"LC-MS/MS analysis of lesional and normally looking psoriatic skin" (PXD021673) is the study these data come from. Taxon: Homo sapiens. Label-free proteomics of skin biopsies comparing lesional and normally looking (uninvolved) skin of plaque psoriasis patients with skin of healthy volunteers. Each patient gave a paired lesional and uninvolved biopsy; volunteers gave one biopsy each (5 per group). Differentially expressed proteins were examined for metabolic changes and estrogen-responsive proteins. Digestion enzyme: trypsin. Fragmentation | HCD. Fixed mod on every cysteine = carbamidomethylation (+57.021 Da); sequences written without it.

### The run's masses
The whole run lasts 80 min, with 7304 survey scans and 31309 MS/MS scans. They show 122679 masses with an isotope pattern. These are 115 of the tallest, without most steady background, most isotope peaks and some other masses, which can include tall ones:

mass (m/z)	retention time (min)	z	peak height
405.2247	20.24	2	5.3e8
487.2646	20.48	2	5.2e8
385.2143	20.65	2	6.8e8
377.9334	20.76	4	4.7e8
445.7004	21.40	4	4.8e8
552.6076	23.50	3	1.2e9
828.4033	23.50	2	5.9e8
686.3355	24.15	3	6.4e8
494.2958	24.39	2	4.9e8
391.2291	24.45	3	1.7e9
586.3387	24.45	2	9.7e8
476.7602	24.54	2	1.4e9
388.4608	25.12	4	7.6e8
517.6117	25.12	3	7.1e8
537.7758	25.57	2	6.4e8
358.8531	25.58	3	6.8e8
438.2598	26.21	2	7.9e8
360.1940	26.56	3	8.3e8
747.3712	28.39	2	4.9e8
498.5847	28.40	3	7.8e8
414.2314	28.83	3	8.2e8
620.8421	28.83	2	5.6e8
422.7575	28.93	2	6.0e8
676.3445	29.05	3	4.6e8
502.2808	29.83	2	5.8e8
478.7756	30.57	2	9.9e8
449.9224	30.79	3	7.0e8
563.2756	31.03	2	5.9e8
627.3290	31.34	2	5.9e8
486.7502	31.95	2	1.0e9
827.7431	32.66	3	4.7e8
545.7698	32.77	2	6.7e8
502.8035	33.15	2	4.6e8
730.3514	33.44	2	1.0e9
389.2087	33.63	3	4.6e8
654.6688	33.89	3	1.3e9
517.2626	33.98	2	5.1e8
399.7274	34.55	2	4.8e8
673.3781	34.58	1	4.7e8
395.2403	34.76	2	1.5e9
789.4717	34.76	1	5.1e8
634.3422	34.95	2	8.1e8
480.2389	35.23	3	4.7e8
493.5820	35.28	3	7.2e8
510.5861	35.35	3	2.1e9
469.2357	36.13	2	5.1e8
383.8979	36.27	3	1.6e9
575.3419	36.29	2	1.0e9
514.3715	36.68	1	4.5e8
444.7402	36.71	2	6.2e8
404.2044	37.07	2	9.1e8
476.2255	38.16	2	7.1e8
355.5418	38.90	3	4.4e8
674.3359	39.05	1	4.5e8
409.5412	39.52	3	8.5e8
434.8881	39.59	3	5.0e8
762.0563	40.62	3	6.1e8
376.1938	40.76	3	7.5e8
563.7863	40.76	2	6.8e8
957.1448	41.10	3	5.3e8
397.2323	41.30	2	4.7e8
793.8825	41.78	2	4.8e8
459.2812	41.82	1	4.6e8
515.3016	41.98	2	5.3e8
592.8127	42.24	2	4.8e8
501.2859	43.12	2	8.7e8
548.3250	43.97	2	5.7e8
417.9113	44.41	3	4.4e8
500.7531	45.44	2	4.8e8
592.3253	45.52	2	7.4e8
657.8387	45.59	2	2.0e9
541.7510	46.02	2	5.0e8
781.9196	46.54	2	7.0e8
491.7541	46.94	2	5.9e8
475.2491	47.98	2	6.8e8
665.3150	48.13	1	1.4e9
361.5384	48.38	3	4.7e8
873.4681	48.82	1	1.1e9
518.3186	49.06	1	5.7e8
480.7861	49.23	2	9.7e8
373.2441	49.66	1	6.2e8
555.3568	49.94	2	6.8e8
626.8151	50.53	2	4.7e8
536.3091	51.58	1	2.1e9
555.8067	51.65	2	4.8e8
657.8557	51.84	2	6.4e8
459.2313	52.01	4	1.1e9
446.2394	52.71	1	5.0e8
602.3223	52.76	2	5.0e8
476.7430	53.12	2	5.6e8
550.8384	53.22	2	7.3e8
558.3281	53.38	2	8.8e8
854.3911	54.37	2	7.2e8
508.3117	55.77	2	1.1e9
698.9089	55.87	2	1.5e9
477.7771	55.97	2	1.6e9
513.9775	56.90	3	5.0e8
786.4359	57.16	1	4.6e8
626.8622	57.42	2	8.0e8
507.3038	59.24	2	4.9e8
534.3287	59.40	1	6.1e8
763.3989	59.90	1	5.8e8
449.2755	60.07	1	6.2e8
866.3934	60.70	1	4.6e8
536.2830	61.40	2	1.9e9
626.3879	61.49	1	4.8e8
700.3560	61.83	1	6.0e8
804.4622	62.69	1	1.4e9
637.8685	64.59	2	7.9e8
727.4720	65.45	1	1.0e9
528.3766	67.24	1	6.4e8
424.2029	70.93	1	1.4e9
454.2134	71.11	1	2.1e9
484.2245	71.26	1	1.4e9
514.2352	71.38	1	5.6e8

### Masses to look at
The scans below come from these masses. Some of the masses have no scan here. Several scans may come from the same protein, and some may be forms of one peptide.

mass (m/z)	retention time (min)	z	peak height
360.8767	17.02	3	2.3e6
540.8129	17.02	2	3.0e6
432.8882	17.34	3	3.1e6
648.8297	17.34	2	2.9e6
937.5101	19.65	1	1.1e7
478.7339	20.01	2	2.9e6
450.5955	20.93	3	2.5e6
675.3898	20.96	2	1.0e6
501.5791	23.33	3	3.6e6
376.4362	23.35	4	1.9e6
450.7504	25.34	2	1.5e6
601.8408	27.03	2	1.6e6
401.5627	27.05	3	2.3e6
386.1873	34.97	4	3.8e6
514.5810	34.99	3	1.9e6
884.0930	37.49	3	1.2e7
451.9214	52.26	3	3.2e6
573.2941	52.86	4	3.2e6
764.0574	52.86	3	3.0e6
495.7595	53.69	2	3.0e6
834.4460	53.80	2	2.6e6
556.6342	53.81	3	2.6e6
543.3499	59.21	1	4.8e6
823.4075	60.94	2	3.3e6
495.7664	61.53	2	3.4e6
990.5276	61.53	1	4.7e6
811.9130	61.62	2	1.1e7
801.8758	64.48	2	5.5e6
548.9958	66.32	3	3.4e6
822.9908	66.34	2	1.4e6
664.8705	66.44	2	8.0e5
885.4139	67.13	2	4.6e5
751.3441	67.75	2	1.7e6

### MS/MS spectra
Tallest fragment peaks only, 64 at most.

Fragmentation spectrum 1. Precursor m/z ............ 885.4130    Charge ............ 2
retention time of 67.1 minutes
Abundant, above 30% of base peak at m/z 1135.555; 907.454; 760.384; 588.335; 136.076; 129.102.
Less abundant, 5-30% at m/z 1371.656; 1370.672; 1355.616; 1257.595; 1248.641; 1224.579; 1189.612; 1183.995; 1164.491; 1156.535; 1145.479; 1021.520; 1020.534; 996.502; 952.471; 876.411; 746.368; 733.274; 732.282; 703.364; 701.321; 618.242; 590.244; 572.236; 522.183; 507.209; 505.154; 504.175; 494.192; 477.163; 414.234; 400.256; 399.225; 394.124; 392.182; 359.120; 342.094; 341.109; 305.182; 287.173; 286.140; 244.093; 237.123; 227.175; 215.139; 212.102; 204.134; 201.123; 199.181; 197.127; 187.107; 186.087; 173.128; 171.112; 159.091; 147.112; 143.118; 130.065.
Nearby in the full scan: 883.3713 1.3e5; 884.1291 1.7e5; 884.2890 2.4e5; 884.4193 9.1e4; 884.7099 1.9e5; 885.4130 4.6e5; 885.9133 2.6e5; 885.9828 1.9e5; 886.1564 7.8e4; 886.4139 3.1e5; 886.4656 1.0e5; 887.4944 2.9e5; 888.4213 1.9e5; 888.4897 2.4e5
Assignment: QDDYLDLFGDPSVTGK
Assignment confidence: secure
Source protein: Farnesyl pyrophosphate synthase (FDPS, P14324)
Identified fragments: y1-H2O = 129.102; Y immonium = 136.076; y1 = 147.112; internal-VT-CO = 173.128; y2-NH3 = 187.107; internal-VT = 201.123; y2 = 204.134; b2 = 244.093; y3-H2O = 287.173; y3 = 305.182; b3-H2O = 341.109; b3-NH3 = 342.094; b3 = 359.120; internal-DYL = 392.182; internal-DDY = 394.124; a4 = 494.192; b4-H2O = 504.175; b4-NH3 = 505.154; internal-DDYL = 507.209; b4 = 522.183; y6 = 588.335; b5-NH3 = 618.242; y7 = 703.364; b6-H2O = 732.282; b6-NH3 = 733.274; y8 = 760.384; parent-H2O 2+ = 876.411; y9 = 907.454; y10 = 1020.534; y11 = 1135.555; b10-H2O = 1164.491; y12 = 1248.641

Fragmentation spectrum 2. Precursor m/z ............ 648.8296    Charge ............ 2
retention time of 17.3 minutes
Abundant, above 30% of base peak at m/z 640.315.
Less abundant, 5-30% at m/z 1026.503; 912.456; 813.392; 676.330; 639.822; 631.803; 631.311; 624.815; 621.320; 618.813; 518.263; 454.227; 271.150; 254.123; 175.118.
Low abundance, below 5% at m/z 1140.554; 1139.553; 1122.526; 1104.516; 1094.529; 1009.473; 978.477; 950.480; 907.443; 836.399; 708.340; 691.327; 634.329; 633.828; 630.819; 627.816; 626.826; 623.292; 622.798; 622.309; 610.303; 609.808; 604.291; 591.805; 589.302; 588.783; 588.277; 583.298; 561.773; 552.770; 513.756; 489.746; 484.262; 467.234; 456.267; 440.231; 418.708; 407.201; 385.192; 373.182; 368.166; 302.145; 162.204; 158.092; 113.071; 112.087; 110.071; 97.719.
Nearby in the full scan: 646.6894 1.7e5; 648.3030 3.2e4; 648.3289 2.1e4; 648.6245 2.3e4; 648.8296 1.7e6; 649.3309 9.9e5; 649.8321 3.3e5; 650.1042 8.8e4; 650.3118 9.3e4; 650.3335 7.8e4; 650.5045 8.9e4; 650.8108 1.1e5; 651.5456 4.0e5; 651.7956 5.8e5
Assignment: NRNVHSAGAAGSR
Assignment confidence: secure
Source protein: Isoform 2 of Inter-alpha-trypsin inhibitor heavy chain H4 (ITIH4, Q14624-2) (or a close relative)
Identified fragments: H immonium = 110.071; R-NH3 immonium = 112.087; y1-NH3 = 158.092; y1 = 175.118; b2-NH3 = 254.123; b2 = 271.150; y3-NH3 = 302.145; b3-NH3 = 368.166; y4-NH3 = 373.182; b3 = 385.192; y9 2+ = 407.201; b8 2+ = 418.708; b9 2+ = 454.227; a4 = 456.267; b4-NH3 = 467.234; b4 = 484.262; b10 2+ = 489.746; y11 2+ = 513.756; y6 = 518.263; b12-H2O 2+ = 552.770; b12 2+ = 561.773; y12-NH3 2+ = 583.298; y7 = 589.302; y12 2+ = 591.805; b5-NH3 = 604.291; b5 = 621.320; parent-H2O 2+ = 639.822; parent-NH3 2+ = 640.315; y8 = 676.330; b6-NH3 = 691.327; b6 = 708.340; y9 = 813.392; b8 = 836.399; b9 = 907.443; y10 = 912.456; b10 = 978.477; y11-NH3 = 1009.473; y11 = 1026.503; b12-H2O = 1104.516; b12 = 1122.526

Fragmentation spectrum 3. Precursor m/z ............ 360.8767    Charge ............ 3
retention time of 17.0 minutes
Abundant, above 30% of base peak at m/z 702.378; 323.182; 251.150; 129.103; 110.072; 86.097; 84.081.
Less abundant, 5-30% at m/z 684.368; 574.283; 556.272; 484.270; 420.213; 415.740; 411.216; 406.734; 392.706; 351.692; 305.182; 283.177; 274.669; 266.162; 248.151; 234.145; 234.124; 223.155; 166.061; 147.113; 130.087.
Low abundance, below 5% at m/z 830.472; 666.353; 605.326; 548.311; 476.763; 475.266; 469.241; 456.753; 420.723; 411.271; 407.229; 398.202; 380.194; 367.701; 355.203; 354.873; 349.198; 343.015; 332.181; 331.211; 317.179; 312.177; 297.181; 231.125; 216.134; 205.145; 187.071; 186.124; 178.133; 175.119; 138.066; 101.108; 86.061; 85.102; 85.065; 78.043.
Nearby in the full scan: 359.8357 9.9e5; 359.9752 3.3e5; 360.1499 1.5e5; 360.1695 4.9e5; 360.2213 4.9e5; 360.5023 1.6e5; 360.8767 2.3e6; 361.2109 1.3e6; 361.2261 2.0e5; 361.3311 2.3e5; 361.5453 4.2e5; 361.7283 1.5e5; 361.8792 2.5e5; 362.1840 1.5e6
Assignment: LHKPGKDASK
Assignment confidence: secure
Source protein: Myelin protein P0 (MPZ, P25189)
Identified fragments: K-NH3 immonium = 84.081; L/I immonium = 86.097; K immonium = 101.108; H immonium = 110.072; y1-H2O = 129.103; y1-NH3 = 130.087; y1 = 147.113; internal-GK = 186.124; internal-DA = 187.071; y2-H2O = 216.134; a2 = 223.155; y2 = 234.145; b2 = 251.150; internal-HK = 266.162; internal-KPG = 283.177; y3 = 305.182; y9 3+ = 323.182; b6 2+ = 331.211; y7 2+ = 351.692; parent-H2O 3+ = 354.873; parent-NH3 3+ = 355.203; internal-PGKD = 398.202; y8-H2O 2+ = 406.734; y8-NH3 2+ = 407.229; internal-KPGK = 411.271; y8 2+ = 415.740; y4 = 420.213; internal-PGKDA = 469.241; y9-H2O 2+ = 475.266; y9 2+ = 484.270; internal-PGKDAS = 556.272; y6 = 605.326; y7-H2O = 684.368; y7 = 702.378; y8 = 830.472

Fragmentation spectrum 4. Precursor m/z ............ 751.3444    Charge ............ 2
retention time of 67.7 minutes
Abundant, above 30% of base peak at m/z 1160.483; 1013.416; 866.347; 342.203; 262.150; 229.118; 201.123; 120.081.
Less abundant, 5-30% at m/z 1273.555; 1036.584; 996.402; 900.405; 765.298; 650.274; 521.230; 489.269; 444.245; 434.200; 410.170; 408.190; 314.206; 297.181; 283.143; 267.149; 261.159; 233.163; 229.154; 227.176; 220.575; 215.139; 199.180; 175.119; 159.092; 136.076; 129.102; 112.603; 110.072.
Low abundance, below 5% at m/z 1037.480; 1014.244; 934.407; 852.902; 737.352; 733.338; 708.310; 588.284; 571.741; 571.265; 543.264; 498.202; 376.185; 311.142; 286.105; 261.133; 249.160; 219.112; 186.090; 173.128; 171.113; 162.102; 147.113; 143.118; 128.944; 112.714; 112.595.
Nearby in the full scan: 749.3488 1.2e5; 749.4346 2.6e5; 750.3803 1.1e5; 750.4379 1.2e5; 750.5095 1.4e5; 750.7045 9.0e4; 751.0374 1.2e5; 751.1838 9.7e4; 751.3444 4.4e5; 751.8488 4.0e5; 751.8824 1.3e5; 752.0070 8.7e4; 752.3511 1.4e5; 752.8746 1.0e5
Assignment: DLLFFTDESGDSR
Assignment confidence: secure
Source protein: Complement C1r subcomponent (C1R, P00736)
Identified fragments: F immonium = 120.081; y1 = 175.119; internal-LL-CO = 199.180; a2 = 201.123; internal-LL = 227.176; b2 = 229.118; internal-LF-CO = 233.163; internal-LF = 261.159; y2 = 262.150; a3 = 314.206; b3 = 342.203; y4 = 434.200; b4 = 489.269; y9-H2O 2+ = 498.202; y5 = 521.230; y10-H2O 2+ = 571.741; y6 = 650.274; y7 = 765.298; y8 = 866.347; y9 = 1013.416; y10 = 1160.483

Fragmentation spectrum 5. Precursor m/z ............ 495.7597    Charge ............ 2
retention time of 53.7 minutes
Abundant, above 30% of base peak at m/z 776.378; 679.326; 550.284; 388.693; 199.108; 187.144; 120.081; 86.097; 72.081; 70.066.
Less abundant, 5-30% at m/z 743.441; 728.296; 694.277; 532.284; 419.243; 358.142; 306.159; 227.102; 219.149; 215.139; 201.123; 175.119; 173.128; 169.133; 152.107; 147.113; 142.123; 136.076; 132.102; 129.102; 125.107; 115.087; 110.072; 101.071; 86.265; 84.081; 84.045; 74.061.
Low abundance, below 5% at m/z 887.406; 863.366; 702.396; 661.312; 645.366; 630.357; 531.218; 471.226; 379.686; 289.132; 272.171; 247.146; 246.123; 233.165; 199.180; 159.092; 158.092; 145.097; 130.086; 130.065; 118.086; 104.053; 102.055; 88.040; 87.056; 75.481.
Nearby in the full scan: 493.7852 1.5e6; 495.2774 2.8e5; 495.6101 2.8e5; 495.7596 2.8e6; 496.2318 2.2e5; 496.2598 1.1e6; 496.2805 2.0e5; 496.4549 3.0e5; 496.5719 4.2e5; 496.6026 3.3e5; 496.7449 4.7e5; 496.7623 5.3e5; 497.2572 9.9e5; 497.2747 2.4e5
Assignment: LTPEMLMR
Assignment confidence: secure
Source protein: Kallistatin (SERPINA4, P29622)
Identified fragments: P immonium = 70.066; T immonium = 74.061; E-H2O immonium = 84.045; L/I immonium = 86.097; E immonium = 102.055; M immonium = 104.053; y1-NH3 = 158.092; y1 = 175.119; a2 = 187.144; internal-TP = 199.108; b2 = 215.139; internal-PE = 227.102; y2-NH3 = 289.132; y2 = 306.159; internal-PEM = 358.142; y6-H2O 2+ = 379.686; y6 2+ = 388.693; y3 = 419.243; internal-PEML = 471.226; y4 = 550.284; y5-H2O = 661.312; y5 = 679.326; y6 = 776.378

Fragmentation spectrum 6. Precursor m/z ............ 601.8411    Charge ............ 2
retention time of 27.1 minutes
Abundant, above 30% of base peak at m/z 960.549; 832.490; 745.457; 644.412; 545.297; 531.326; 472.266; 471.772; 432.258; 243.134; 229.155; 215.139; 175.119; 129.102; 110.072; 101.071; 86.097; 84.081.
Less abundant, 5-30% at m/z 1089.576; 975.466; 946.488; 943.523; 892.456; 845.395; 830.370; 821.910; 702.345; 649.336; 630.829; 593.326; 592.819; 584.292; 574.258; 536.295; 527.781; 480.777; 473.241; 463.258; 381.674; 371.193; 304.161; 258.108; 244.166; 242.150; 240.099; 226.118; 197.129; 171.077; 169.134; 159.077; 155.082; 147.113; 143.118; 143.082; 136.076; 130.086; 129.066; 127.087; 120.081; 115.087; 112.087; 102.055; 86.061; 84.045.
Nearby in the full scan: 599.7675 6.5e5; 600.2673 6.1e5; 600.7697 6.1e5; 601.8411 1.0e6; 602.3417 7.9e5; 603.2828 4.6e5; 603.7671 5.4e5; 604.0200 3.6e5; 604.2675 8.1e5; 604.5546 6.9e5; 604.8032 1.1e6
Assignment: LEQSTIVKER
Assignment confidence: secure
Source protein: Peptidyl-prolyl cis-trans isomerase FKBP4 (FKBP4, Q02790)
Identified fragments: E-H2O immonium = 84.045; K-NH3 immonium = 84.081; L/I immonium = 86.097; Q immonium = 101.071; E immonium = 102.055; R-NH3 immonium = 112.087; y1 = 175.119; a2 = 215.139; internal-EQ-H2O = 240.099; b2 = 243.134; internal-EQ = 258.108; y2 = 304.161; b3 = 371.193; y3 = 432.258; y8-H2O 2+ = 471.772; y8-NH3 2+ = 472.266; y8 2+ = 480.777; y4 = 531.326; y9-H2O 2+ = 536.295; y9 2+ = 545.297; parent-NH3 2+ = 593.326; y5 = 644.412; y6 = 745.457; y7 = 832.490; y8-NH3 = 943.523; y8 = 960.549

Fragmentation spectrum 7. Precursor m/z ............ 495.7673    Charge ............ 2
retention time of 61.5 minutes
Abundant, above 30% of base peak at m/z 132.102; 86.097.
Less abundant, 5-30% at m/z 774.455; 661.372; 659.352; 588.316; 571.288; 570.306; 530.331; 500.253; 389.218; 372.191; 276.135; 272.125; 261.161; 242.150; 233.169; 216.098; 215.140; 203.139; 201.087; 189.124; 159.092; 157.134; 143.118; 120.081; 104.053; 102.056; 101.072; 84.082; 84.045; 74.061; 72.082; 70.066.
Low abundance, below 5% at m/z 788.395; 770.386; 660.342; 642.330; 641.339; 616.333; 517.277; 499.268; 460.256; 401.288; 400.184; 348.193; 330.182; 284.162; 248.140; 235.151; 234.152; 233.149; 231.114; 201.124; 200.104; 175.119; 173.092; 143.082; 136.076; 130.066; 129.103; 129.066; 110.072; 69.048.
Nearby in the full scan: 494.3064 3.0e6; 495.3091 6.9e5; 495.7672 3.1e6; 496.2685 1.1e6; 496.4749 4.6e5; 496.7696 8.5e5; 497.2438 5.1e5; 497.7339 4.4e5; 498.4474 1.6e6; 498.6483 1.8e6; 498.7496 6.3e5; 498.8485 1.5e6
Assignment: QFLQAAEAI
Assignment confidence: secure
Source protein: Protein disulfide-isomerase (P4HB, P07237)
Identified fragments: E-H2O immonium = 84.045; L/I immonium = 86.097; a1 = 101.072; E immonium = 102.056; F immonium = 120.081; y1 = 132.102; internal-AA = 143.082; internal-AE-CO = 173.092; internal-QA = 200.104; internal-AE = 201.087; y2 = 203.139; internal-LQ = 242.150; a2 = 248.140; internal-FL = 261.161; internal-AAE = 272.125; b2 = 276.135; b3-NH3 = 372.191; b3 = 389.218; internal-QAAE = 400.184; internal-FLQA = 460.256; b4-H2O = 499.268; b4-NH3 = 500.253; b4 = 517.277; b5-H2O = 570.306; b5-NH3 = 571.288; b5 = 588.316; b6-H2O = 641.339; b6-NH3 = 642.330; b6 = 659.352; b7-H2O = 770.386; b7 = 788.395

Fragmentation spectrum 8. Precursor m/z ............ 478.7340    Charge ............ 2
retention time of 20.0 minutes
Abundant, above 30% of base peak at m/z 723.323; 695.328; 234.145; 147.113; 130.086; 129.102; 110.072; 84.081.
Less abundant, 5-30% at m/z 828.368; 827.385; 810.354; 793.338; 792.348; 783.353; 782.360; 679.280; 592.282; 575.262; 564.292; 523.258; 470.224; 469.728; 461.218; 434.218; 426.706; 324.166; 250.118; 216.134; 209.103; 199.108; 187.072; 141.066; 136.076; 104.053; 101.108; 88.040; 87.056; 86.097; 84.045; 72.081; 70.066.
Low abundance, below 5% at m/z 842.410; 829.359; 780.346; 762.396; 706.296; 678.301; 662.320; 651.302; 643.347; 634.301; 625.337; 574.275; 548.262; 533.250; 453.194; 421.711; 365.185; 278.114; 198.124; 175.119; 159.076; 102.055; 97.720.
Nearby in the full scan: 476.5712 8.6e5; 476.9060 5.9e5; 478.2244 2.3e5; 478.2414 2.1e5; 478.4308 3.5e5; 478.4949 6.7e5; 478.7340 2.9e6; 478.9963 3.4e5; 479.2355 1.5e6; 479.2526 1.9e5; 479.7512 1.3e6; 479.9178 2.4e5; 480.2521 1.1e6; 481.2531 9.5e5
Assignment: NYRGTMSK
Assignment confidence: secure
Source protein: Plasminogen (PLG, P00747)
Identified fragments: K-NH3 immonium = 84.081; a1 = 87.056; K immonium = 101.108; M immonium = 104.053; y1-H2O = 129.102; y1-NH3 = 130.086; Y immonium = 136.076; internal-GT-H2O = 141.066; y1 = 147.113; internal-GT = 159.076; y2-H2O = 216.134; y2 = 234.145; a2 = 250.118; b2 = 278.114; y3 = 365.185; y7 2+ = 421.711; b3 = 434.218; parent-H2O 2+ = 469.728; parent-NH3 2+ = 470.224; y5 = 523.258; a5 = 564.292; b5-H2O = 574.275; b5-NH3 = 575.262; b5 = 592.282; y6-NH3 = 662.320; a6 = 695.328; b6-NH3 = 706.296; b6 = 723.323; a7 = 782.360; b7-H2O = 792.348; b7-NH3 = 793.338; b7 = 810.354; y7 = 842.410

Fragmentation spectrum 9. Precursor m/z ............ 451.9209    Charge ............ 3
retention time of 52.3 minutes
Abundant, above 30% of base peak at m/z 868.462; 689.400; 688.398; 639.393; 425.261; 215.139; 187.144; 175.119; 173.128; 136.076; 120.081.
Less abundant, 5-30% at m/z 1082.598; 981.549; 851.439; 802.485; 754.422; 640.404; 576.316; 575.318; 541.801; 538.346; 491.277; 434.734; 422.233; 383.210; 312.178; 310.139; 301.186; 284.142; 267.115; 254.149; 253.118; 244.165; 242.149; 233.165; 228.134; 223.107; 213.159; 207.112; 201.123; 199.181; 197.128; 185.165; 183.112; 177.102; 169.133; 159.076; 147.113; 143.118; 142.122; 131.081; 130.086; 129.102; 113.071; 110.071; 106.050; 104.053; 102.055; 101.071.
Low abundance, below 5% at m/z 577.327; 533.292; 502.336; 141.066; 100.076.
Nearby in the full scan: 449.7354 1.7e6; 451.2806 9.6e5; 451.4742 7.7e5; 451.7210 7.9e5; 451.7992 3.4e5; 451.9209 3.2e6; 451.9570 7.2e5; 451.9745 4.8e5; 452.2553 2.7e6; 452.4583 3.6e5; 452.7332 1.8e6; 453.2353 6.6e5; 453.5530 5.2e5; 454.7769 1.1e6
Assignment: ASLTLNDTLLHR
Assignment confidence: secure
Source protein: Calpain-1 catalytic subunit (CAPN1, P07384)
Identified fragments: H immonium = 110.071; a2 = 131.081; b2-H2O = 141.066; b2 = 159.076; y1 = 175.119; a3 = 244.165; b3-H2O = 254.149; y2 = 312.178; y3 = 425.261; y7 2+ = 434.734; y8 2+ = 491.277; y9-NH3 2+ = 533.292; y4 = 538.346; y9 2+ = 541.801; y5 = 639.393; y6 = 754.422; y7-NH3 = 851.439; y7 = 868.462; y8 = 981.549; y9 = 1082.598

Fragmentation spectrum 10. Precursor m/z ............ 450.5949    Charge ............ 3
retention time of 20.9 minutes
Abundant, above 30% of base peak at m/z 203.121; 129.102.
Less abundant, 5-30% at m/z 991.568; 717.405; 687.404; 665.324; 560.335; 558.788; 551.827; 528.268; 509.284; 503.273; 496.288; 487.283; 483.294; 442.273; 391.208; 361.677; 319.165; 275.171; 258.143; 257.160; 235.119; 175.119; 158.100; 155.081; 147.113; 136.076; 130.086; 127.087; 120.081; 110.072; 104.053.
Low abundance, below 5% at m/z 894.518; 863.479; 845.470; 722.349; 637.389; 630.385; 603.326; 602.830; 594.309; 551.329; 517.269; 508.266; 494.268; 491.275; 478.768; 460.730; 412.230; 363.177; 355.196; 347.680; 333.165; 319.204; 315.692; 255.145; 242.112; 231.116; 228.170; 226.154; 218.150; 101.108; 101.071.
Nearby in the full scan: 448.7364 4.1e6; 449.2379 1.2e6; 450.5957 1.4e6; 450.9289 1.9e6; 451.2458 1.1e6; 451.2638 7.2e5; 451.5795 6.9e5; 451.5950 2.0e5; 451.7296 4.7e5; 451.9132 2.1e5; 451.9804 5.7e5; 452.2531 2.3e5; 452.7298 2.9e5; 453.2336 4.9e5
Assignment: MVKPGSIKPHQK
Assignment confidence: secure
Source protein: Elongation factor Tu, mitochondrial (TUFM, P49411)
Identified fragments: Q immonium = 101.071; K immonium = 101.108; M immonium = 104.053; H immonium = 110.072; internal-PG-CO = 127.087; y1-H2O = 129.102; y1-NH3 = 130.086; y1 = 147.113; internal-PG = 155.081; a2 = 203.121; internal-KP = 226.154; internal-VK = 228.170; b2 = 231.116; internal-PH = 235.119; internal-PGS = 242.112; y4 2+ = 255.145; y2-H2O = 257.160; y2-NH3 = 258.143; y2 = 275.171; internal-PGSI = 355.196; internal-PHQ = 363.177; y3 = 412.230; internal-PGSIK = 483.294; y9-H2O 2+ = 487.283; y4-H2O = 491.275; y9 2+ = 496.288; y4 = 509.284; y10-H2O 2+ = 551.329; y10-NH3 2+ = 551.827; y10 2+ = 560.335; y8 = 894.518; y9 = 991.568

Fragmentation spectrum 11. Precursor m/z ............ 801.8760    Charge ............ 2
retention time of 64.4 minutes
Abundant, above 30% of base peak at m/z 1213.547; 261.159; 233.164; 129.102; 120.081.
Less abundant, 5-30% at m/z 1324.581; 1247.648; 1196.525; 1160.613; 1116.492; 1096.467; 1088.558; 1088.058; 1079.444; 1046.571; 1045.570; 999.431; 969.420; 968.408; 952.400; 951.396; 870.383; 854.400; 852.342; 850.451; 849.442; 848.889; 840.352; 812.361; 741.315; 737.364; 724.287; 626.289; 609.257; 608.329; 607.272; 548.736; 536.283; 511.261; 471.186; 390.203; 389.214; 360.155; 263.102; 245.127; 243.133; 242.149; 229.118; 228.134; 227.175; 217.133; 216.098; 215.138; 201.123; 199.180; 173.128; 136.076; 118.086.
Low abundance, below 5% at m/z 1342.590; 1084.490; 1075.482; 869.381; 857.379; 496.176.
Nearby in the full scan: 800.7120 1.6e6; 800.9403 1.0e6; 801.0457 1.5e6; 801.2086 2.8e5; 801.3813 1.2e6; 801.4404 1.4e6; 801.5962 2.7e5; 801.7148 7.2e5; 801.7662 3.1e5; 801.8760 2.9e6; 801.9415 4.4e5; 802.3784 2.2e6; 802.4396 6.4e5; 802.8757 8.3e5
Assignment: FLEPFDIDDHQQV
Assignment confidence: secure
Source protein: Complement C1r subcomponent (C1R, P00736)
Identified fragments: y1 = 118.086; F immonium = 120.081; internal-LE-CO = 215.138; internal-PF-CO = 217.133; y2-H2O = 228.134; y2-NH3 = 229.118; a2 = 233.164; internal-LE = 243.133; internal-PF = 245.127; b2 = 261.159; internal-FD = 263.102; internal-PFD = 360.155; b3 = 390.203; internal-DDHQ = 496.176; y4 = 511.261; y10 2+ = 607.272; y5-NH3 = 609.257; y5 = 626.289; y6-NH3 = 724.287; y6 = 741.315; y7 = 854.400; y8-NH3 = 952.400; y8 = 969.420; y9 = 1116.492; y10-NH3 = 1196.525; y10 = 1213.547; y11-H2O = 1324.581; y11 = 1342.590

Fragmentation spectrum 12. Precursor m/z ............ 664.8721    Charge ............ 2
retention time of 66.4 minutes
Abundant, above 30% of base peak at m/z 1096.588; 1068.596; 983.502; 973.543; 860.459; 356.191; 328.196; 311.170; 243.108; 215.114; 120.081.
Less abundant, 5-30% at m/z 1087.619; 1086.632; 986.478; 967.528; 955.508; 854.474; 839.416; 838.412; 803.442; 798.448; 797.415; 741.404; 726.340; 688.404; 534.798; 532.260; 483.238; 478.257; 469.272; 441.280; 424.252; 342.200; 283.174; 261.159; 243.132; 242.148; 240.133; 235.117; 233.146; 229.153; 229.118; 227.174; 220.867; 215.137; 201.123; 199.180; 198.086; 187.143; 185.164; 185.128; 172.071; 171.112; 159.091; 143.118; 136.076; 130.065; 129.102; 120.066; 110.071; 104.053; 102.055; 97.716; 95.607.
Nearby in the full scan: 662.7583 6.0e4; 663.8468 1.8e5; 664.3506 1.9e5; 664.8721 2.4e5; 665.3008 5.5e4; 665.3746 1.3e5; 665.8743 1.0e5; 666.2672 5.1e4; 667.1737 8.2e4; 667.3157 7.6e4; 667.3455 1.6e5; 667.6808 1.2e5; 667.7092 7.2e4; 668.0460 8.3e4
Assignment: GGGALLGDRWILT
Assignment confidence: secure
Source protein: Complement C1r subcomponent (C1R, P00736) (or a close relative)
Identified fragments: y1-H2O = 102.055; y1 = 120.066; internal-LG-CO = 143.118; W immonium = 159.091; internal-LG = 171.112; b3 = 172.071; internal-AL = 185.128; internal-LL-CO = 199.180; a4 = 215.114; y2-H2O = 215.137; internal-LL = 227.174; y2 = 233.146; internal-GAL = 242.148; b4 = 243.108; a5 = 328.196; b5 = 356.191; a6 = 441.280; b6 = 469.272; y5 = 688.404; b9 = 797.415; y6 = 803.442; y7 = 860.459; a10 = 955.508; y8 = 973.543; b10 = 983.502; a11 = 1068.596; y9 = 1086.632; b11 = 1096.588

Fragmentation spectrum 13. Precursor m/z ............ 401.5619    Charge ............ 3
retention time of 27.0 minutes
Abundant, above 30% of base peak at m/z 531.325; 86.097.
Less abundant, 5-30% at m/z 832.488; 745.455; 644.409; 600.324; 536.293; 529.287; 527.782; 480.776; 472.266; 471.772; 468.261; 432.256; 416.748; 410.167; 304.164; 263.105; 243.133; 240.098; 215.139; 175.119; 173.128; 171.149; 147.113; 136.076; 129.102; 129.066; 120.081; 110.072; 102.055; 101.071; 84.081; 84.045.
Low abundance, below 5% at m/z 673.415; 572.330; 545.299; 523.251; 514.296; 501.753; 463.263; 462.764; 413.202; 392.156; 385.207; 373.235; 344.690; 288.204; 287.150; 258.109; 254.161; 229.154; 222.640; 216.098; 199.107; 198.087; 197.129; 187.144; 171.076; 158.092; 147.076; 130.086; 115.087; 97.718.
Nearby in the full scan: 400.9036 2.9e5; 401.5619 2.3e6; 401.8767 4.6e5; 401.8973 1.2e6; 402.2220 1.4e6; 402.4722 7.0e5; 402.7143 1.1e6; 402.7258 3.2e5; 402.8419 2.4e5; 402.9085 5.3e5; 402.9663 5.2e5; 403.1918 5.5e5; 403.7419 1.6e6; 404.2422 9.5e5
The same neutral mass as scan 6, in a different charge state and at about the same time. Recurring here: scan 6's y2, y3, y4, y5, y6, y7, y8 2+ and y9 2+.
Assignment: LEQSTIVKER
Assignment confidence: secure
Source protein: Peptidyl-prolyl cis-trans isomerase FKBP4 (FKBP4, Q02790)
Identified fragments: E-H2O immonium = 84.045; K-NH3 immonium = 84.081; L/I immonium = 86.097; Q immonium = 101.071; E immonium = 102.055; y1-NH3 = 158.092; y1 = 175.119; internal-QS-H2O = 198.087; a2 = 215.139; internal-QS = 216.098; internal-EQ-H2O = 240.098; b2 = 243.133; internal-EQ = 258.109; y2 = 304.164; y6 2+ = 373.235; y7 2+ = 416.748; y3 = 432.256; y8-H2O 2+ = 471.772; y8-NH3 2+ = 472.266; y8 2+ = 480.776; y4-NH3 = 514.296; y4 = 531.325; y9-H2O 2+ = 536.293; y9 2+ = 545.299; y5 = 644.409; y6 = 745.455; y7 = 832.488

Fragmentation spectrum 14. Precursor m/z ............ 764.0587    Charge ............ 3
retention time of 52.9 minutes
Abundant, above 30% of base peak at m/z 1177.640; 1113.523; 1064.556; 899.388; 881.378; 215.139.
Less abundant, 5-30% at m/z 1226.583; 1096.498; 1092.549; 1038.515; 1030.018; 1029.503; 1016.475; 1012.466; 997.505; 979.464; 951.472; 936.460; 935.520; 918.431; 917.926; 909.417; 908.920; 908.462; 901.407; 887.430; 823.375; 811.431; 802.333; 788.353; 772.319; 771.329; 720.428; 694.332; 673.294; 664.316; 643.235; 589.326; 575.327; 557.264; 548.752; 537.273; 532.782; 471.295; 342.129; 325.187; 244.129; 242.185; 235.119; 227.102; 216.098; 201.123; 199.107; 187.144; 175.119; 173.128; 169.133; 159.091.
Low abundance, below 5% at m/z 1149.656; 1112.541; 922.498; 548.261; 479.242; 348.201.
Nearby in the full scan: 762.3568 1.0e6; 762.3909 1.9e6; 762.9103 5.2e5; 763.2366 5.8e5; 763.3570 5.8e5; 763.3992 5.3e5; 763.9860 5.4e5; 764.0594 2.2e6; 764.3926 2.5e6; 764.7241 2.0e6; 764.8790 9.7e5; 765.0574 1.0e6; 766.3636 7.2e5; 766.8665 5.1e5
Assignment: IKPHLMSQELPEDWDKQPV
Assignment confidence: secure
Source protein: Protein disulfide-isomerase (P4HB, P07237)
Identified fragments: W immonium = 159.091; internal-PE-CO = 199.107; y2 = 215.139; internal-SQ = 216.098; internal-PE = 227.102; internal-PH = 235.119; b2 = 242.185; internal-DK = 244.129; y3-H2O = 325.187; internal-PED = 342.129; internal-PHL = 348.201; y4 = 471.295; internal-PHLM = 479.242; b9 2+ = 532.782; y9-H2O 2+ = 548.261; y9-NH3 2+ = 548.752; y9 2+ = 557.264; b10 2+ = 589.326; internal-PEDWD = 643.235; internal-PHLMSQ = 694.332; b6 = 720.428; internal-PEDWDK = 771.329; y7 = 887.430; b8 = 935.520; y8 = 1016.475; b17-H2O 2+ = 1029.503; b17-NH3 2+ = 1030.018; b17 2+ = 1038.515; b9 = 1064.556; y9-NH3 = 1096.498; y9 = 1113.523; b10 = 1177.640; y10 = 1226.583

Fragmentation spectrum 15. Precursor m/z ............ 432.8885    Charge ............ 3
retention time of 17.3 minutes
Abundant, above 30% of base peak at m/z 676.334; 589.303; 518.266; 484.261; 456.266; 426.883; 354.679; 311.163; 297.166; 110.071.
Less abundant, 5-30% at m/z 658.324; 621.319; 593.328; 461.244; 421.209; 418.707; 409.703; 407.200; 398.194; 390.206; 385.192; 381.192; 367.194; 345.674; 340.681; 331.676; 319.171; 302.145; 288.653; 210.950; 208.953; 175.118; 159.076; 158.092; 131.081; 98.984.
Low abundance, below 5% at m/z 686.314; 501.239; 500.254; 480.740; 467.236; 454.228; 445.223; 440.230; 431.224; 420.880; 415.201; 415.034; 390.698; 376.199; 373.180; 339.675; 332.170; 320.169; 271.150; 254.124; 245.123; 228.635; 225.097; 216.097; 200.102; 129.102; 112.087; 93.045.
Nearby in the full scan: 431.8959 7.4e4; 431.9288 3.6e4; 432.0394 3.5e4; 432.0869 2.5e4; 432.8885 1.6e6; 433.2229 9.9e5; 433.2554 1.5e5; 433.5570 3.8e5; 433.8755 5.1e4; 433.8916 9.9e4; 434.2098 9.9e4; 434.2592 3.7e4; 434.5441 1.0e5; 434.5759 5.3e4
The same neutral mass as scan 2, in a different charge state and at about the same time. The peaks in common include scan 2's b5, b8 2+, b9 2+, y1, y6, y7, y8 and y9 2+.
Assignment: NRNVHSAGAAGSR
Assignment confidence: secure
Source protein: Isoform 2 of Inter-alpha-trypsin inhibitor heavy chain H4 (ITIH4, Q14624-2) (or a close relative)
Identified fragments: H immonium = 110.071; R-NH3 immonium = 112.087; internal-SA-CO = 131.081; y1-NH3 = 158.092; internal-SA = 159.076; y1 = 175.118; internal-AGA = 200.102; internal-SAG = 216.097; internal-HS = 225.097; y2-NH3 = 245.123; b2-NH3 = 254.124; b2 = 271.150; y3-NH3 = 302.145; b5 2+ = 311.163; y3 = 319.171; b6-H2O 2+ = 345.674; b6 2+ = 354.679; y4-NH3 = 373.180; b7-H2O 2+ = 381.192; b3 = 385.192; y4 = 390.206; y9-H2O 2+ = 398.194; y9 2+ = 407.200; b8-H2O 2+ = 409.703; b8 2+ = 418.707; parent-H2O 3+ = 426.883; b9-H2O 2+ = 445.223; b9 2+ = 454.228; a4 = 456.266; y5 = 461.244; b4-NH3 = 467.236; b10-H2O 2+ = 480.740; b4 = 484.261; y6-H2O = 500.254; y6-NH3 = 501.239; y6 = 518.266; y7 = 589.303; a5 = 593.328; b5 = 621.319; y8-H2O = 658.324; y8 = 676.334

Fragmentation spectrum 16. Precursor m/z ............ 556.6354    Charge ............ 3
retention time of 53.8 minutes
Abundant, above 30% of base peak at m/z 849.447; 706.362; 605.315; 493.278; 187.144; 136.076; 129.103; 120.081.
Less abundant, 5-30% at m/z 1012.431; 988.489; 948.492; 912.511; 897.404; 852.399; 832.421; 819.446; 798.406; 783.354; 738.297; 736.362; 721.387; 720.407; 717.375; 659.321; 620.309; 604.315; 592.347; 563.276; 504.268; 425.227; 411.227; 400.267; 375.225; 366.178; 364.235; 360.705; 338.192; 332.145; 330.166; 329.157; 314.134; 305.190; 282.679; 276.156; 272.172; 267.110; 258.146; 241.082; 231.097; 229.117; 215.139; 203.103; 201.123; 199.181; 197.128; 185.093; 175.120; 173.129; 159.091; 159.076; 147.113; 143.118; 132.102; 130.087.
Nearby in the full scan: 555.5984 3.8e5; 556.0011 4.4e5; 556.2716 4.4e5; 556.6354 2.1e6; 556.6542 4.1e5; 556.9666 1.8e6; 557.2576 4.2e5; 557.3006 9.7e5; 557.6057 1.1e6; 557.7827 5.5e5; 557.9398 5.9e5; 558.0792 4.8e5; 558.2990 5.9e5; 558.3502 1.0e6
Assignment: LLHEVQELTTEVEK
Assignment confidence: secure
Source protein: Dynactin subunit 2 (DCTN2, Q13561)
Identified fragments: y1-H2O = 129.103; y1-NH3 = 130.087; y1 = 147.113; internal-TT-H2O = 185.093; internal-LT-CO = 187.144; internal-LT-H2O = 197.128; a2 = 199.181; internal-EV-CO = 201.123; internal-TT = 203.103; internal-LT = 215.139; internal-EV = 229.117; internal-TE = 231.097; y2-H2O = 258.146; internal-HE = 267.110; y2 = 276.156; internal-TTE-H2O = 314.134; internal-TEV = 330.166; internal-TTE = 332.145; b6 2+ = 360.705; b3 = 364.235; internal-HEV = 366.178; y3 = 375.225; b7 2+ = 425.227; b4 = 493.278; y4 = 504.268; b5 = 592.347; y5 = 605.315; y6 = 706.362; b6 = 720.407; y7 = 819.446; b7-NH3 = 832.421; b7 = 849.447; y8 = 948.492

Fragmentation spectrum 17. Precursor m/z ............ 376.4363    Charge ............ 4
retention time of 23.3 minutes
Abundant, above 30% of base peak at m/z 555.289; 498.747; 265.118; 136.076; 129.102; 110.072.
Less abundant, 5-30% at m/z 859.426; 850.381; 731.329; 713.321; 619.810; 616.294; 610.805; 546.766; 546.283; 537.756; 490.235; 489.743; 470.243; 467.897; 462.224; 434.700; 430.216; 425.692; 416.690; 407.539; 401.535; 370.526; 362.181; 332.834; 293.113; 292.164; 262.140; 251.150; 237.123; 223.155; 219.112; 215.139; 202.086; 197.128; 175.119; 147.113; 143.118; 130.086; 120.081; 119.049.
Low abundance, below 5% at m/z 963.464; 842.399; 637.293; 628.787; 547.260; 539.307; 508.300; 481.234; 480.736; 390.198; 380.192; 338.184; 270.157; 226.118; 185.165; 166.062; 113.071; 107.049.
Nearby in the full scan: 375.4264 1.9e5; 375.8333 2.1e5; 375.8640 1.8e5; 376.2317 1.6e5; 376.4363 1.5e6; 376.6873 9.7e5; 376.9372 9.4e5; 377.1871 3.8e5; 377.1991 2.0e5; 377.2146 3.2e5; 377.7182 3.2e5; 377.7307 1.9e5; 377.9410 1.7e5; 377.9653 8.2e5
Assignment: TYELHSRPEQDK
Assignment confidence: secure
Source protein: Dynactin subunit 2 (DCTN2, Q13561)
Identified fragments: H immonium = 110.072; y1-H2O = 129.102; y1-NH3 = 130.086; Y immonium = 136.076; y1 = 147.113; internal-LH-CO = 223.155; a2 = 237.123; internal-LH = 251.150; y2 = 262.140; b2 = 265.118; internal-YE = 293.113; y8 3+ = 332.834; internal-LHS = 338.184; internal-ELH-H2O = 362.181; y9 3+ = 370.526; internal-ELH = 380.192; y3 = 390.198; y7 2+ = 430.216; y11 3+ = 467.897; y8-H2O 2+ = 489.743; y8-NH3 2+ = 490.235; y8 2+ = 498.747; y9-H2O 2+ = 546.283; y9 2+ = 555.289; y10-H2O 2+ = 610.805; y5 = 616.294; y10 2+ = 619.810; b6-H2O = 713.321; b6 = 731.329; y7-NH3 = 842.399; y7 = 859.426

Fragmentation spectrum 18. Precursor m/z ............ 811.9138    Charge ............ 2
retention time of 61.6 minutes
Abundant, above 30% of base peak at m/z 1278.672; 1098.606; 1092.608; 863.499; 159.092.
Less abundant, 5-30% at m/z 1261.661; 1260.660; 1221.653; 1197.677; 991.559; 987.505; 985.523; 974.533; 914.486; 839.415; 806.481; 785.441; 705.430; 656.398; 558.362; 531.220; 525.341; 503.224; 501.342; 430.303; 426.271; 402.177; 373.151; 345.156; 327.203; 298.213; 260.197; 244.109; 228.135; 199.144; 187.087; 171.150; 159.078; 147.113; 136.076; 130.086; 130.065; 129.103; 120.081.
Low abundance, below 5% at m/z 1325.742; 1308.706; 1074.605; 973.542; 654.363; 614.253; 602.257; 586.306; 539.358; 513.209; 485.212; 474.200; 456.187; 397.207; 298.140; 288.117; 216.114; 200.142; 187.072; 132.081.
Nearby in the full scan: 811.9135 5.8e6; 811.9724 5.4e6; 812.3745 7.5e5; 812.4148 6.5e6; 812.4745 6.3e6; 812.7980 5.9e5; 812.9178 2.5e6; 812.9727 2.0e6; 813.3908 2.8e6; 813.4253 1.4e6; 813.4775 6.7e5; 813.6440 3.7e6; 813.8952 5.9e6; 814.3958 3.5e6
Assignment: TGWGETQGTFGAGLLK
Assignment confidence: secure
Source protein: Plasminogen (PLG, P00747)
Identified fragments: F immonium = 120.081; y1-H2O = 129.103; y1-NH3 = 130.086; y1 = 147.113; b2 = 159.078; W immonium = 159.092; internal-GE = 187.072; internal-GW-CO = 216.114; internal-GW = 244.109; y2 = 260.197; internal-GET = 288.117; b3 = 345.156; internal-WGE = 373.151; b4 = 402.177; y4 = 430.303; internal-WGET = 474.200; y5 = 501.342; a5 = 503.224; b5-H2O = 513.209; b5 = 531.220; y6 = 558.362; b6-H2O = 614.253; y7 = 705.430; y8 = 806.481; y9 = 863.499; y10-H2O = 973.542; y10-NH3 = 974.533; y10 = 991.559; y11-H2O = 1074.605; y11 = 1092.608; y12 = 1221.653; y13-H2O = 1260.660; y13-H2O isotope = 1261.661; y13 = 1278.672

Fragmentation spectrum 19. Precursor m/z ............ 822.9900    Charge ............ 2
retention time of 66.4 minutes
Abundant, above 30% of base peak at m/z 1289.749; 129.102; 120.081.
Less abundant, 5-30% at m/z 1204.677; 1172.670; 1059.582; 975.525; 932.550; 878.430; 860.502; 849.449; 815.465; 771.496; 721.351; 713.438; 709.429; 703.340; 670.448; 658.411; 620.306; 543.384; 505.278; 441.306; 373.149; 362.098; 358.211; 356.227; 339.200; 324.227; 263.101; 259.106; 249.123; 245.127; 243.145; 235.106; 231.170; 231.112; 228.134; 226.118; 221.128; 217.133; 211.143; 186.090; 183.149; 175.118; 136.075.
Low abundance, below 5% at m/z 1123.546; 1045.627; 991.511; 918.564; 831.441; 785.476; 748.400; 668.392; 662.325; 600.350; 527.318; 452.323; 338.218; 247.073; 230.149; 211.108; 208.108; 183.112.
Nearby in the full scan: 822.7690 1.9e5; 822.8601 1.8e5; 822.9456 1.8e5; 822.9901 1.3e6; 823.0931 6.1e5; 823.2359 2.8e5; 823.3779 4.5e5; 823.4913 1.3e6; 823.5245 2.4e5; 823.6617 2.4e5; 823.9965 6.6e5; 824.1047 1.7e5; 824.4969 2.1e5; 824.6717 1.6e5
Assignment: LNKPFLFDTKPLIV
Assignment confidence: secure
Source protein: Calnexin (CANX, P27824)
Identified fragments: F immonium = 120.081; b2-NH3 = 211.108; b2 = 228.134; y2 = 231.170; internal-PLI = 324.227; b3-H2O = 338.218; b3-NH3 = 339.200; b3 = 356.227; internal-PFL = 358.211; y4 = 441.306; internal-KPLI = 452.323; internal-PFLF = 505.278; b5 = 600.350; internal-PFLFD = 620.306; y6 = 670.448; y12 2+ = 709.429; b6 = 713.438; internal-PFLFDT = 721.351; y7 = 785.476; b7 = 860.502; y8 = 932.550; b8 = 975.525; y9 = 1045.627; b10 = 1204.677; y11 = 1289.749

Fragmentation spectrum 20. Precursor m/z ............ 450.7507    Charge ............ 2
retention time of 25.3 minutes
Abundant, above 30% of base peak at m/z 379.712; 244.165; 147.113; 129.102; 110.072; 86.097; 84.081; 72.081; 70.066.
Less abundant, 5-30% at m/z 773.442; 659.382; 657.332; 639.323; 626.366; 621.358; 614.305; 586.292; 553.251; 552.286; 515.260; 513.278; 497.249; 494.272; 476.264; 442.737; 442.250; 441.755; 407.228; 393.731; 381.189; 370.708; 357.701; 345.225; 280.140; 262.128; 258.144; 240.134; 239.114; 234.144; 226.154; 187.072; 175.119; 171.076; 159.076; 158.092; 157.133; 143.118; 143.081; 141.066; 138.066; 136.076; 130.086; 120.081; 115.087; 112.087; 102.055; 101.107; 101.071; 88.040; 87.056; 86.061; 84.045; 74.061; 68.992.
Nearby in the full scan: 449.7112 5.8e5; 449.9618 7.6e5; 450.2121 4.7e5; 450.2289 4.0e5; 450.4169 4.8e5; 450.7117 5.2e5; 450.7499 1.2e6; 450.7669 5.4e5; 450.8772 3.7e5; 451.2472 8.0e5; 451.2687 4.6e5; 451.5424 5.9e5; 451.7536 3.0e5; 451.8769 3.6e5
Assignment: AAHTLYPK
Assignment confidence: favoured
Other candidates: AAHTIYPK, outside chance
Source protein: Complement C1r subcomponent (C1R, P00736) (or a close relative)
Identified fragments (top candidate): P immonium = 70.066; T immonium = 74.061; K-NH3 immonium = 84.081; L/I immonium = 86.097; K immonium = 101.107; H immonium = 110.072; a2 = 115.087; y1-H2O = 129.102; y1-NH3 = 130.086; Y immonium = 136.076; b2 = 143.081; y1 = 147.113; y2-H2O = 226.154; internal-HT = 239.114; y2 = 244.165; b3-H2O = 262.128; b3 = 280.140; y6-H2O 2+ = 370.708; y6 2+ = 379.712; b4 = 381.189; y3 = 407.228; b5-H2O = 476.264; b5 = 494.272; internal-HTLY = 515.260; y5 = 621.358; b6-H2O = 639.323; b6 = 657.332

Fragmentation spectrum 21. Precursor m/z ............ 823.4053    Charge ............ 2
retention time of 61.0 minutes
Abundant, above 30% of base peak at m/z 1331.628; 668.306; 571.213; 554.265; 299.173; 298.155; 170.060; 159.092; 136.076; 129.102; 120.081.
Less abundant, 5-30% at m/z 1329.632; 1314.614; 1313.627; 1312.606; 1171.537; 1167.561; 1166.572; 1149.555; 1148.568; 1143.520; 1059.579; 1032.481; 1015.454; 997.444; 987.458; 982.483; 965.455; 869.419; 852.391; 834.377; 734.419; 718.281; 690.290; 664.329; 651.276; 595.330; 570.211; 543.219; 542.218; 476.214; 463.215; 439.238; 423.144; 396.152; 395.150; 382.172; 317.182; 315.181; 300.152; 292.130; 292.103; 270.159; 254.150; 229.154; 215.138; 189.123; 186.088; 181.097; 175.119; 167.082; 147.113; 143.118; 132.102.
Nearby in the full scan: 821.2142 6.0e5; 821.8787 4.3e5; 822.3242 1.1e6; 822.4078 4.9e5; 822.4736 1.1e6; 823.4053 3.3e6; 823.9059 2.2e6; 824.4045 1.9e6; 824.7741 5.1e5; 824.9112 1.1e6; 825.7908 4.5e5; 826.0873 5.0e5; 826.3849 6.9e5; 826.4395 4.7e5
Assignment: WKPPMIDNPSYQGI
Assignment confidence: probable
Source protein: Calnexin (CANX, P27824)
Identified fragments: y1 = 132.102; Y immonium = 136.076; W immonium = 159.092; y2 = 189.123; b2-NH3 = 298.155; y3-H2O = 299.173; y3-NH3 = 300.152; b2 = 315.181; y3 = 317.182; internal-PPMI = 439.238; y4-NH3 = 463.215; internal-PSYQ = 476.214; internal-PPMID = 554.265; y6 = 664.329; internal-PPMIDN = 668.306; b8-NH3 = 965.455; b8 = 982.483; b10 = 1166.572; b11-NH3 = 1312.606; y12-H2O = 1313.627; y12-NH3 = 1314.614; b11 = 1329.632; y12 = 1331.628

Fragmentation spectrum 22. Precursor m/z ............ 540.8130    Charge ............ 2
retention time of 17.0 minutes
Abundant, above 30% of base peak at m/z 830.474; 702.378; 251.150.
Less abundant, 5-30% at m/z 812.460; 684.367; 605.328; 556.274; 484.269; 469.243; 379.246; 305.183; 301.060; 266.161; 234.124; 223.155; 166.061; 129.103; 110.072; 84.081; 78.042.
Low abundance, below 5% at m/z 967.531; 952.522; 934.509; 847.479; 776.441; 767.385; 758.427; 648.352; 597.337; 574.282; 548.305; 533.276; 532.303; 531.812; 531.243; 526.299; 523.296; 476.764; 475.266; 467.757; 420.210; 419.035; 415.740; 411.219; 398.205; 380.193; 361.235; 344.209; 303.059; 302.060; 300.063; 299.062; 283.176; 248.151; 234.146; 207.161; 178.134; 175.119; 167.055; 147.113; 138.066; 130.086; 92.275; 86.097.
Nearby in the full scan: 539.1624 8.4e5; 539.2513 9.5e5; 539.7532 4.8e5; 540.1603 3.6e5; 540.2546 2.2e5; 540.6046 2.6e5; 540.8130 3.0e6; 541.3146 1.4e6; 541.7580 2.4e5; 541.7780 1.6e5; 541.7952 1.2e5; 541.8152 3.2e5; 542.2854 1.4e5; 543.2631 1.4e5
The same neutral mass as scan 3, in a different charge state and at about the same time. Shared peaks include that scan's y2, y3, y4, y6, y7, y8, y8 2+ and y9 2+.
Assignment: LHKPGKDASK
Assignment confidence: secure
Source protein: Myelin protein P0 (MPZ, P25189)
Identified fragments: K-NH3 immonium = 84.081; L/I immonium = 86.097; H immonium = 110.072; y1-H2O = 129.103; y1-NH3 = 130.086; y1 = 147.113; a2 = 223.155; y2 = 234.146; b2 = 251.150; internal-HK = 266.161; internal-KPG = 283.176; y3 = 305.183; b3-H2O = 361.235; b3 = 379.246; internal-PGKD = 398.205; y8 2+ = 415.740; y4 = 420.210; b9 2+ = 467.757; internal-PGKDA = 469.243; y9-H2O 2+ = 475.266; y9 2+ = 484.269; parent-H2O 2+ = 531.812; parent-NH3 2+ = 532.303; y5 = 548.305; internal-PGKDAS = 556.274; y6 = 605.328; y7-H2O = 684.367; y7 = 702.378; b7-H2O = 758.427; b7 = 776.441; y8-H2O = 812.460; y8 = 830.474; b8 = 847.479; b9 = 934.509; y9 = 967.531

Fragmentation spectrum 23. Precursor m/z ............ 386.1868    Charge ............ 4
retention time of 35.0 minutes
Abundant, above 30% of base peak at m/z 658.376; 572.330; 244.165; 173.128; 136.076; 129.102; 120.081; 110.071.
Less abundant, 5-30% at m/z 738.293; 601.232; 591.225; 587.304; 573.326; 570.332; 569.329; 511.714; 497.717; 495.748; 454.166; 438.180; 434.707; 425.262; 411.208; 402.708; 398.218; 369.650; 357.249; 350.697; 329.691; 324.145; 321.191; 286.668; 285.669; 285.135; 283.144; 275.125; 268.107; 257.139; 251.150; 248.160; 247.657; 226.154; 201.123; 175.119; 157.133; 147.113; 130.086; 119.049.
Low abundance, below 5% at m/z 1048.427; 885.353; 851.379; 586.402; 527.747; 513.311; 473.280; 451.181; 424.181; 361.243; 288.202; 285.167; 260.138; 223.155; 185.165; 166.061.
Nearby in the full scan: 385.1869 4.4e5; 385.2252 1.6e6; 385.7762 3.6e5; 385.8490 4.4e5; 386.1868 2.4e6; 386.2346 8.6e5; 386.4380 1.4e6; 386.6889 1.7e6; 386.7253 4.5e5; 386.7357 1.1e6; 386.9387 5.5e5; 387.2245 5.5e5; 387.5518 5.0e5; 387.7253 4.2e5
Assignment: YFHHNSDFHIPK
Assignment confidence: probable
Source protein: Low affinity immunoglobulin gamma Fc region receptor III-B (FCGR3B, O75015)
Identified fragments: H immonium = 110.071; F immonium = 120.081; y1-H2O = 129.102; y1-NH3 = 130.086; Y immonium = 136.076; y1 = 147.113; y2-H2O = 226.154; y2 = 244.165; y4 2+ = 247.657; a2 = 283.144; y5 2+ = 321.191; y3 = 357.249; internal-FHI = 398.218; b7 2+ = 451.181; internal-HNSD = 454.166; b8 = 1048.427

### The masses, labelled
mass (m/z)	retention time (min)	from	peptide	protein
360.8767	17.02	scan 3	LHKPGKDASK	MPZ
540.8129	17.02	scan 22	LHKPGKDASK	MPZ
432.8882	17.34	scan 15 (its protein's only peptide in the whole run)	NRNVHSAGAAGSR	ITIH4 (or a close relative) (rests on one peptide)
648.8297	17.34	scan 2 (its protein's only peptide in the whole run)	NRNVHSAGAAGSR	ITIH4 (or a close relative) (rests on one peptide)
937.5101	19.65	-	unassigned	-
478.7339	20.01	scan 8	NYRGTMSK	PLG
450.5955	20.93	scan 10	MVKPGSIKPHQK	TUFM
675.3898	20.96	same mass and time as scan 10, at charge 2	MVKPGSIKPHQK	TUFM
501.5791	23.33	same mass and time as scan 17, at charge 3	TYELHSRPEQDK	DCTN2
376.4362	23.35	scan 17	TYELHSRPEQDK	DCTN2
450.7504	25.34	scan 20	AAHTLYPK (I or L uncertain)	C1R (or a close relative)
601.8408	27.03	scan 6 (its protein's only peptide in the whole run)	LEQSTIVKER	FKBP4 (rests on one peptide)
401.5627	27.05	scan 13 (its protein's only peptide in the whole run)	LEQSTIVKER	FKBP4 (rests on one peptide)
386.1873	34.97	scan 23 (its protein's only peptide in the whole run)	YFHHNSDFHIPK	FCGR3B (rests on one peptide)
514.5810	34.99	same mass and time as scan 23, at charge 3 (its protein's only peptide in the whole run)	YFHHNSDFHIPK	FCGR3B (rests on one peptide)
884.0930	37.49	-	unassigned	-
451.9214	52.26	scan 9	ASLTLNDTLLHR	CAPN1
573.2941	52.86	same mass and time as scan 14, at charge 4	IKPHLMSQELPEDWDKQPV	P4HB
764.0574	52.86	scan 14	IKPHLMSQELPEDWDKQPV	P4HB
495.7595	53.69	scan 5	LTPEMLMR	SERPINA4
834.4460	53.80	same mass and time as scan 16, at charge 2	LLHEVQELTTEVEK	DCTN2
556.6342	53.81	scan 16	LLHEVQELTTEVEK	DCTN2
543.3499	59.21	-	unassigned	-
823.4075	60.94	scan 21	WKPPMIDNPSYQGI	CANX
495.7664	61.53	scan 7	QFLQAAEAI	P4HB
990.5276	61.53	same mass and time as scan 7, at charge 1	QFLQAAEAI	P4HB
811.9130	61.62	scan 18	TGWGETQGTFGAGLLK	PLG
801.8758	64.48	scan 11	FLEPFDIDDHQQV	C1R
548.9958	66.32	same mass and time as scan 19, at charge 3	LNKPFLFDTKPLIV	CANX
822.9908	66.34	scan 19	LNKPFLFDTKPLIV	CANX
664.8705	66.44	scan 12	GGGALLGDRWILT	C1R (or a close relative)
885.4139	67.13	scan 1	QDDYLDLFGDPSVTGK	FDPS
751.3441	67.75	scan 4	DLLFFTDESGDSR	C1R

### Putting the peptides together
- Scans 4, 11, 12 and 20: 4 peptides of Complement C1r subcomponent (C1R, P00736). These scans cover residues 236-248, 284-296 and 487-507 of its 705 residues. 2 of the peptides could also come from a close relative.
- Scans 7 and 14: 2 peptides of Protein disulfide-isomerase (P4HB, P07237). These scans cover residues 171-179 and 351-369 of its 508 residues.
- Scans 8 and 18: 2 peptides of Plasminogen (PLG, P00747). These scans cover residues 110-117 and 702-717 of its 810 residues.
- Scans 16 and 17: 2 peptides of Dynactin subunit 2 (DCTN2, Q13561). These scans cover residues 106-119 and 206-217 of its 401 residues.
- Scans 19 and 21: 2 peptides of Calnexin (CANX, P27824). These scans cover residues 135-148 and 383-396 of its 592 residues.